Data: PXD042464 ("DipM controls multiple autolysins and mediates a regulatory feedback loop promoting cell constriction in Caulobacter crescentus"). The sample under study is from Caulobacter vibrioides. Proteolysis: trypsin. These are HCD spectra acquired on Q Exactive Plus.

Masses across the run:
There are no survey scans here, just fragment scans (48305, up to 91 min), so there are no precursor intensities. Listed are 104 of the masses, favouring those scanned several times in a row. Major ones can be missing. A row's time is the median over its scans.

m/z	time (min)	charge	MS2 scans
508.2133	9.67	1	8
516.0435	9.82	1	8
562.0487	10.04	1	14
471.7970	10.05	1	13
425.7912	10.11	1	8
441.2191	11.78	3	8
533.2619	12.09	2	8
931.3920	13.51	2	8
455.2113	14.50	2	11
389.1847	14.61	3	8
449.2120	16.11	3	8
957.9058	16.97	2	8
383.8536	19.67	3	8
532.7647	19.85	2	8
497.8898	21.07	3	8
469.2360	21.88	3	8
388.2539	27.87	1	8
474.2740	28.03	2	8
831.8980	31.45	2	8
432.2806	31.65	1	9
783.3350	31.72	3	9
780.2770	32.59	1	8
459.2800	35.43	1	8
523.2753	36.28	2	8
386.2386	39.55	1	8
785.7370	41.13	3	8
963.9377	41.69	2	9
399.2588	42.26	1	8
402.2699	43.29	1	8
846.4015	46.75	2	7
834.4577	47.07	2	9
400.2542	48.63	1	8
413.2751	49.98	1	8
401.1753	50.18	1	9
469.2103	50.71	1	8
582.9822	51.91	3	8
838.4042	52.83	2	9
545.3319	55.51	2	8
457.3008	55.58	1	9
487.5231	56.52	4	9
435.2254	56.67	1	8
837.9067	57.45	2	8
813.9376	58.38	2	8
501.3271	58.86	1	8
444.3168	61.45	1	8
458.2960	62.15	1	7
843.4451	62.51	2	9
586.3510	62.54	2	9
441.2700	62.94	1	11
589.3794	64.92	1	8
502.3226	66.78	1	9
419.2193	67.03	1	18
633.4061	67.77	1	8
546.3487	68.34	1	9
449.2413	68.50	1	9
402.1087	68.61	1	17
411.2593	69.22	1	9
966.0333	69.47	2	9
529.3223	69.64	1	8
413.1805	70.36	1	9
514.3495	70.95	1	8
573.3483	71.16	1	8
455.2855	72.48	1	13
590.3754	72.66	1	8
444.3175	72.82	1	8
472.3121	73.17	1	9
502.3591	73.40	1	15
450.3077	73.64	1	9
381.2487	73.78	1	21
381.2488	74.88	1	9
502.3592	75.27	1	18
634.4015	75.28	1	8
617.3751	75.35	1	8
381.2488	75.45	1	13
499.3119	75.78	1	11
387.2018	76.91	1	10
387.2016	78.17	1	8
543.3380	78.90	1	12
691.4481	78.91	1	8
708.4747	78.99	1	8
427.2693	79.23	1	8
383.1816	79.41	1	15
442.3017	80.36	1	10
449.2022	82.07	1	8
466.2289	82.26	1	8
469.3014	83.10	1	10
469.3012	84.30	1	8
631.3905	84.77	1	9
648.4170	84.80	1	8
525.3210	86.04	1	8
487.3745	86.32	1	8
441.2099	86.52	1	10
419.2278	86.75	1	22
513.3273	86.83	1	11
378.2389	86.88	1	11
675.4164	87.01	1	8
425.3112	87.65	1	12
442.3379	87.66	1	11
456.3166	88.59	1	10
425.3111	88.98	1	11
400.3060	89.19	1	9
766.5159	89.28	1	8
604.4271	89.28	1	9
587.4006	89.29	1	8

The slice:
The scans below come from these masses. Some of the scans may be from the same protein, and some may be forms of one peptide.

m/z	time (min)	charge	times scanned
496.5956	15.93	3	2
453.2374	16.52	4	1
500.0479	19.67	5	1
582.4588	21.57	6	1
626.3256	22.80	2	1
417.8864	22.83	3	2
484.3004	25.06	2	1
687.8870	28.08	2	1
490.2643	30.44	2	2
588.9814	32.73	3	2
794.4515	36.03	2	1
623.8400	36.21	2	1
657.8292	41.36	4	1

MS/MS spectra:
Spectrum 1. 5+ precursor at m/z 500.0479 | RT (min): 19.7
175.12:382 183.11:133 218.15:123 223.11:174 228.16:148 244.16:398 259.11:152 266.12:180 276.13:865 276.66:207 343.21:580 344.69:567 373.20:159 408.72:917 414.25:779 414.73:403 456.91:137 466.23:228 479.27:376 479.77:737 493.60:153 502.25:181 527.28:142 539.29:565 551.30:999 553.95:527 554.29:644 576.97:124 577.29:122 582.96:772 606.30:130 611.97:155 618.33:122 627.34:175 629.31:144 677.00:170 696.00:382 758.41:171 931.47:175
Fragment ions: y_1 +R (175.12) | y_3 +PA (343.21) | y_4 +A (414.25) | y_5 +H (551.30) | y_6^2 +H (344.69) | y_7^2 +G (373.20) | y_8^2 +A (408.72) | y_9^2 +D (466.23) | y_16^3 (553.95) | y_17^3 +S (582.96) | y_18^3 +S (611.97) | b_2 +FQ (276.13) | b_2-NH3 (259.11) | internal AGH (266.12) | y_16^3+i (554.29)
Call: FQVGSGSSSYARPAVADAGHHAPAR (near certain)
From: Chemoreceptor McpA (mcpA, Q00986)

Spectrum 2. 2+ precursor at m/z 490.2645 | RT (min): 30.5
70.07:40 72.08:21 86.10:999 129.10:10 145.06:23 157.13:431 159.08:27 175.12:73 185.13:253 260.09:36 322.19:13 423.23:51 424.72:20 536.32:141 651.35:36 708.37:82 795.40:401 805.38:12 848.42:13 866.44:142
Fragment ions: y_1 +R (175.12) | y_2 +F (322.19) | y_3 +T (423.23) | y_4 +L (536.32) | y_5 +D (651.35) | y_6 +G (708.37) | y_7 +S (795.40) | y_8 +A (866.44) | b_2 +LA (185.13) | y_8-H2O (848.42) | y_8-H2O^2 (424.72) | a_2 (157.13) | internal SG (145.06) | internal AS (159.08) | internal SGD (260.09) | immonium L/I (86.10)
Call: LASGDLTFR (near certain)
From: Chemoreceptor McpA (mcpA, Q00986)

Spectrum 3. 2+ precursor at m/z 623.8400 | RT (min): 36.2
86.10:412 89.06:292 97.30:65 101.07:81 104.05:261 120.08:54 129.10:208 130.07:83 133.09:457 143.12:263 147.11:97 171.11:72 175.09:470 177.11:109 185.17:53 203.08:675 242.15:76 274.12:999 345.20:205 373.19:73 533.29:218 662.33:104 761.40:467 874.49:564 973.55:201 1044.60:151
Fragment ions: y_1 +K (147.11) | y_5 (533.29) | y_6 +E (662.33) | y_7 +V (761.40) | y_8 +L (874.49) | y_9 +V (973.55) | y_10 +A (1044.60) | b_2 +MA (203.08) | b_3 +A (274.12) | b_4 +V (373.19) | y_1-H2O (129.10) | a_2 (175.09) | a_4 (345.20) | internal AV-CO (143.12) | internal AV (171.11) | internal AAV (242.15) | immonium L/I (86.10) | immonium M (104.05)
Call: MAAVLVETDAVK (near certain)
From: Chemoreceptor McpA (mcpA, Q00986)

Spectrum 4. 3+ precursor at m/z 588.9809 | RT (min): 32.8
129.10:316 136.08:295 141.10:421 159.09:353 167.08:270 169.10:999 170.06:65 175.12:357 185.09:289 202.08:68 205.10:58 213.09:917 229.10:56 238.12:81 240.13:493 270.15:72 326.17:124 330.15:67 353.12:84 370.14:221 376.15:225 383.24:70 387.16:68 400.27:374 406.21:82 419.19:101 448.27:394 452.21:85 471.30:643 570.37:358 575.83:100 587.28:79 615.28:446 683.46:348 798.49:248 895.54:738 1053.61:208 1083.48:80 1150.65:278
Fragment ions: y_1 +R (175.12) | y_3 +PK (400.27) | y_4 +A (471.30) | y_5 +V (570.37) | y_6 +L (683.46) | y_7 +D (798.49) | y_8 +P (895.54) | y_8^2 (448.27) | y_10 +SA (1053.61) | y_11 +P (1150.65) | y_11^2 (575.83) | b_2 +PA (169.10) | b_3 +A (240.13) | b_5 +PD (452.21) | b_6 +Y (615.28) | y_3-NH3 (383.24) | a_2 (141.10) | a_6 (587.28) | internal PS-H2O (167.08) | internal PS (185.09) | internal PD (213.09) | internal PDL (326.17) | internal PDY (376.15) | internal YPSA (419.19) | immonium Y (136.08)
Call: PAAPDYPSAPDLVAPKR (near certain)
From: Bifunctional purine biosynthesis protein PurH (purH, Q9ABY4)

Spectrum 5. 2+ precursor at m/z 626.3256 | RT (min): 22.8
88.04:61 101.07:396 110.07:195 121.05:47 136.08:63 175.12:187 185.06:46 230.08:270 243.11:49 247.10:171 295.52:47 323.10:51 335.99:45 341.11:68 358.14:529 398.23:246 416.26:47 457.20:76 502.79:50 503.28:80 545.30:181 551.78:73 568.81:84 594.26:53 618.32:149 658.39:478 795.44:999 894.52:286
Fragment ions: y_1 +R (175.12) | y_3 +QL (416.26) | y_4 +E (545.30) | y_5 +L (658.39) | y_6 +H (795.44) | y_6^2 (398.23) | y_7 +V (894.52) | y_9^2 +NQ (568.81) | b_2 +DN (230.08) | b_3 +Q (358.14) | b_4 +V (457.20) | b_5 +H (594.26) | y_8-H2O^2 (502.79) | y_8-NH3^2 (503.28) | b_3-NH3 (341.11) | a_1 (88.04) | internal NQ (243.11) | immonium Q (101.07) | immonium H (110.07)
Call: DNQVHLEQLR (near certain)
From: Chemoreceptor McpA (mcpA, Q00986)

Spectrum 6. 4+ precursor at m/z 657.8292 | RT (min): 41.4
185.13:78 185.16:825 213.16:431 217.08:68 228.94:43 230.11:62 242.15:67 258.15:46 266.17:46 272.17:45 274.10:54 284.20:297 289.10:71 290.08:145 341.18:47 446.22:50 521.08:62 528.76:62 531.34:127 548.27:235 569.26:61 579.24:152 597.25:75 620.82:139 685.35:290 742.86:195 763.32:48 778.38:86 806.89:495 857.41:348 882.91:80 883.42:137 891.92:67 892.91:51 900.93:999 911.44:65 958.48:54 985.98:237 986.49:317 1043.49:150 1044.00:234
Fragment ions: y_4 (531.34) | y_4^2 (266.17) | y_9^2 (528.76) | y_11^2 +IA (620.82) | y_12^2 +E (685.35) | y_13^2 +D (742.86) | y_14^2 +A (778.38) | y_15^2 +G (806.89) | y_16^2 +T (857.41) | y_17^2 +S (900.93) | y_19^2 +GL (985.98) | y_20^2 +D (1043.49) | b_2 +VI (213.16) | b_3 +A (284.20) | y_17-H2O^2 (891.92) | a_2 (185.16) | internal IA (185.13) | internal TD (217.08) | internal AAS (230.11) | internal GLS (258.15) | internal TDG (274.10) | y_20^2+i (1044.00)
Call: VIAASTDGLSTGADEIAHASDDLSRR (near certain)
From: Chemoreceptor McpA (mcpA, Q00986)

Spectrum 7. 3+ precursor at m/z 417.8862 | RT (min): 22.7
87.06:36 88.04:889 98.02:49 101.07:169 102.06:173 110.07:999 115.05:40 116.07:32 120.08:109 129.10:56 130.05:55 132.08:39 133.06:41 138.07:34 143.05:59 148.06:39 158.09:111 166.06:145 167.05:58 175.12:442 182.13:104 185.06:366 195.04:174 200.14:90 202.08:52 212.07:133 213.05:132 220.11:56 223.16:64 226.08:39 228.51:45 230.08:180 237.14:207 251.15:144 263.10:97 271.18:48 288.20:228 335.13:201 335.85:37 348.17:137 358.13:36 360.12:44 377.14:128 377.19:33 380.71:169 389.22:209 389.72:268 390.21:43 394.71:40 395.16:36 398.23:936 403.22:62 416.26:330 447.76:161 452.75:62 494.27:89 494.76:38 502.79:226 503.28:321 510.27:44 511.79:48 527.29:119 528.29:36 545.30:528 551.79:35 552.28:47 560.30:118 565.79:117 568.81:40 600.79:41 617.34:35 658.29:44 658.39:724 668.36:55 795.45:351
Same neutral mass as scan 5, in a different charge state and at about the same time. The peaks in common include that scan's b_3, y_1, y_3, y_4, y_5, y_6, y_6^2 and y_9^2.
Fragment ions: y_1 +R (175.12) | y_2 +L (288.20) | y_3 +Q (416.26) | y_4 +E (545.30) | y_5 +L (658.39) | y_6 +H (795.45) | y_6^2 (398.23) | y_7^2 +V (447.76) | y_8^2 +Q (511.79) | y_9^2 +N (568.81) | b_2 +DN (230.08) | b_3 +Q (358.13) | y_1-NH3 (158.09) | y_2-NH3 (271.18) | y_4-H2O (527.29) | y_6-H2O^2 (389.22) | y_6-NH3^2 (389.72) | y_8-H2O^2 (502.79) | y_8-NH3^2 (503.28) | y_9-NH3^2 (560.30) | b_2-H2O (212.07) | b_2-NH3 (213.05) | a_1 (88.04) | a_2 (202.08) | internal HL-CO (223.16) | internal VH (237.14) | internal HL (251.15) | immonium N (87.06) | immonium Q (101.07) | immonium E (102.06) | immonium H (110.07)
Call: DNQVHLEQLR (near certain)
From: Chemoreceptor McpA (mcpA, Q00986)

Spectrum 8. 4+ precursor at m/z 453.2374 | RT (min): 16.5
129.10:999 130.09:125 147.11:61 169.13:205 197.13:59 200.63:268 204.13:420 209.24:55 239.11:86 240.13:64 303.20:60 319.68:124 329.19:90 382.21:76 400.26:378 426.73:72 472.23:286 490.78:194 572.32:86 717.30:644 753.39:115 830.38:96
Fragment ions: y_1 +K (147.11) | y_2 +G (204.13) | y_3 +V (303.20) | y_4 +P (400.26) | y_4^2 (200.63) | y_6^2 +TH (319.68) | y_7 +D (753.39) | y_8^2 +V (426.73) | y_9^2 +K (490.78) | b_6 (717.30) | b_7 +I (830.38) | y_1-H2O (129.10) | y_1-NH3 (130.09) | internal PV-CO (169.13) | internal PV (197.13) | internal TH (239.11)
Call: AC[Carbamidomethyl]VRDDIKVDTHPVGK (near certain)
From: Hpt domain-containing protein (CCNA_01278, A0A0H3C6Y4)

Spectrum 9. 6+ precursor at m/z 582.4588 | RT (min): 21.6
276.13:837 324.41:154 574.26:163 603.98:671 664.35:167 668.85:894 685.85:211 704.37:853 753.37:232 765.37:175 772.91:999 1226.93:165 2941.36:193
Fragment ions: y_12^2 (668.85) | y_13^2 +A (704.37) | y_14^2 +H (772.91) | y_17^3 +AGH (603.98) | b_2 +FQ (276.13)
Call: FQVGSGSSSYARPAVADAGHHAPARNPVAEQQAR (toss-up)
From: Chemoreceptor McpA (mcpA, Q00986), if the peptide is right

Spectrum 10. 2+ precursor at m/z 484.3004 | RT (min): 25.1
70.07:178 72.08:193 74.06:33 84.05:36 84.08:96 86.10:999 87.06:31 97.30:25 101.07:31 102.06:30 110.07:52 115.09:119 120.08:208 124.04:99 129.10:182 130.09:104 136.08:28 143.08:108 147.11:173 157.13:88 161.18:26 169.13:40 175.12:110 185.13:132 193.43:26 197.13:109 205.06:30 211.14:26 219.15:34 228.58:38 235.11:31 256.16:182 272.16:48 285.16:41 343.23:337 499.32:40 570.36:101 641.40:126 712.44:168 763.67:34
Fragment ions: y_1 +K (147.11) | y_3 +PV (343.23) | y_5 +GV (499.32) | y_6 +A (570.36) | y_7 +A (641.40) | y_8 +A (712.44) | b_2 +AA (143.08) | b_3 +I (256.16) | y_1-H2O (129.10) | y_1-NH3 (130.09) | a_2 (115.09) | internal AI-CO (157.13) | internal VP-CO (169.13) | internal AI (185.13) | internal VP (197.13) | immonium P (70.07) | immonium V (72.08) | immonium K-NH3 (84.08) | immonium L/I (86.10)
Call: AAIAAAGVPVK (near certain)
From: Bifunctional purine biosynthesis protein PurH (purH, Q9ABY4)

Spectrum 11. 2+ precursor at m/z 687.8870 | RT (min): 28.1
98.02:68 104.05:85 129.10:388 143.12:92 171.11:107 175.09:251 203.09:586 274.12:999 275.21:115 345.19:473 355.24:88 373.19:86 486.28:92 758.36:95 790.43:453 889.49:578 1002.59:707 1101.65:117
Against scan 3, this peptide measures about 128.09 Da heavier. Shared peaks include scan 3's b_2, b_3 and b_4. Shifted by that mass: that scan's y_1 to 275.21 (y_2 here), y_6 to 790.43 (y_7 here), y_7 to 889.49 (y_8 here), y_8 to 1002.59 (y_9 here), y_9 to 1101.65 (y_10 here).
Fragment ions: y_2 +KK (275.21) | y_7 (790.43) | y_8 +V (889.49) | y_9 +L (1002.59) | y_10 +V (1101.65) | b_2 +MA (203.09) | b_3 +A (274.12) | b_4 +V (373.19) | b_5 +L (486.28) | y_1-H2O (129.10) | a_2 (175.09) | a_4 (345.19) | internal AV-CO (143.12) | internal AV (171.11) | internal AAVL (355.24) | immonium M (104.05)
Call: MAAVLVETDAVKK (near certain)
From: Chemoreceptor McpA (mcpA, Q00986)

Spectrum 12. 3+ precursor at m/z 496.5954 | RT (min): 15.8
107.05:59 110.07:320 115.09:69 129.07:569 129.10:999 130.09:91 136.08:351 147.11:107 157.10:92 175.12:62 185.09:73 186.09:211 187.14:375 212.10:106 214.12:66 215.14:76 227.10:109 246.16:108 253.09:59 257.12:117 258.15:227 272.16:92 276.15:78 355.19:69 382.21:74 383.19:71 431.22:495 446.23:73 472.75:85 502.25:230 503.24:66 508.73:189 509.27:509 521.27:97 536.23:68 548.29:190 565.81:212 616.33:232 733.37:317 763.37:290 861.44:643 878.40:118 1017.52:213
Fragment ions: y_1 +K (147.11) | y_4 +MNR (548.29) | y_6 +GQ (733.37) | y_8 +GA (861.44) | y_8^2 (431.22) | y_10 +GV (1017.52) | y_10^2 (509.27) | y_11^2 +L (565.81) | y_12^2 +T (616.33) | b_2 +AG (129.07) | b_3 +Q (257.12) | y_1-H2O (129.10) | y_1-NH3 (130.09) | internal GV (157.10) | internal GQ (186.09) | internal TL-CO (187.14) | internal GVG (214.12) | internal TL (215.14) | internal TLG (272.16)
Call: AGQTLGVGAGQMNRK (near certain)
From: Bifunctional purine biosynthesis protein PurH (purH, Q9ABY4)

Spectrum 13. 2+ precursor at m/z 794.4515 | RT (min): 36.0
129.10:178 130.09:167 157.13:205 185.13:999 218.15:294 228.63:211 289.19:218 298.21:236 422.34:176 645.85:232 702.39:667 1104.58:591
Fragment ions: y_2 +AK (218.15) | y_3 +A (289.19) | y_11 (1104.58) | y_13^2 +SV (645.85) | y_14^2 +L (702.39) | b_2 +AL (185.13) | b_3 +L (298.21) | y_1-H2O (129.10) | y_1-NH3 (130.09) | a_2 (157.13)
Call: ALLSVSDKTGLVDAAK (very likely)
From: Bifunctional purine biosynthesis protein PurH (purH, Q9ABY4)

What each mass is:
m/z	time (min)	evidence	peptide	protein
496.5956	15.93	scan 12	AGQTLGVGAGQMNRK	purH
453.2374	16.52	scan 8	AC[Carbamidomethyl]VRDDIKVDTHPVGK	Hpt domain-containing protein (A0A0H3C6Y4)
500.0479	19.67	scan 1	FQVGSGSSSYARPAVADAGHHAPAR	mcpA
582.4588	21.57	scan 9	FQVGSGSSSYARPAVADAGHHAPARNPVAEQQAR (uncertain)	mcpA, if the peptide is right
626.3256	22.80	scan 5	DNQVHLEQLR	mcpA
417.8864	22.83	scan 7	DNQVHLEQLR	mcpA
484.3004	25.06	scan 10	AAIAAAGVPVK	purH
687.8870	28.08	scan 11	MAAVLVETDAVKK	mcpA
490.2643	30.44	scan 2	LASGDLTFR	mcpA
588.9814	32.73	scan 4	PAAPDYPSAPDLVAPKR	purH
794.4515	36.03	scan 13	ALLSVSDKTGLVDAAK	purH
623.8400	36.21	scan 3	MAAVLVETDAVK	mcpA
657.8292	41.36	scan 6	VIAASTDGLSTGADEIAHASDDLSRR	mcpA

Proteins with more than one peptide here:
- Scans 1, 2, 3, 5, 6, 7 and 11: 6 peptides of Chemoreceptor McpA (mcpA, Q00986). These scans cover residues 92-104, 262-271, 313-321, 350-375 and 596-620 of its 657 residues. Scan 9 may belong here too.
- Scans 4, 10, 12 and 13: 4 peptides of Bifunctional purine biosynthesis protein PurH (purH, Q9ABY4). These scans cover residues 2-34, 51-61 and 437-451 of its 529 residues.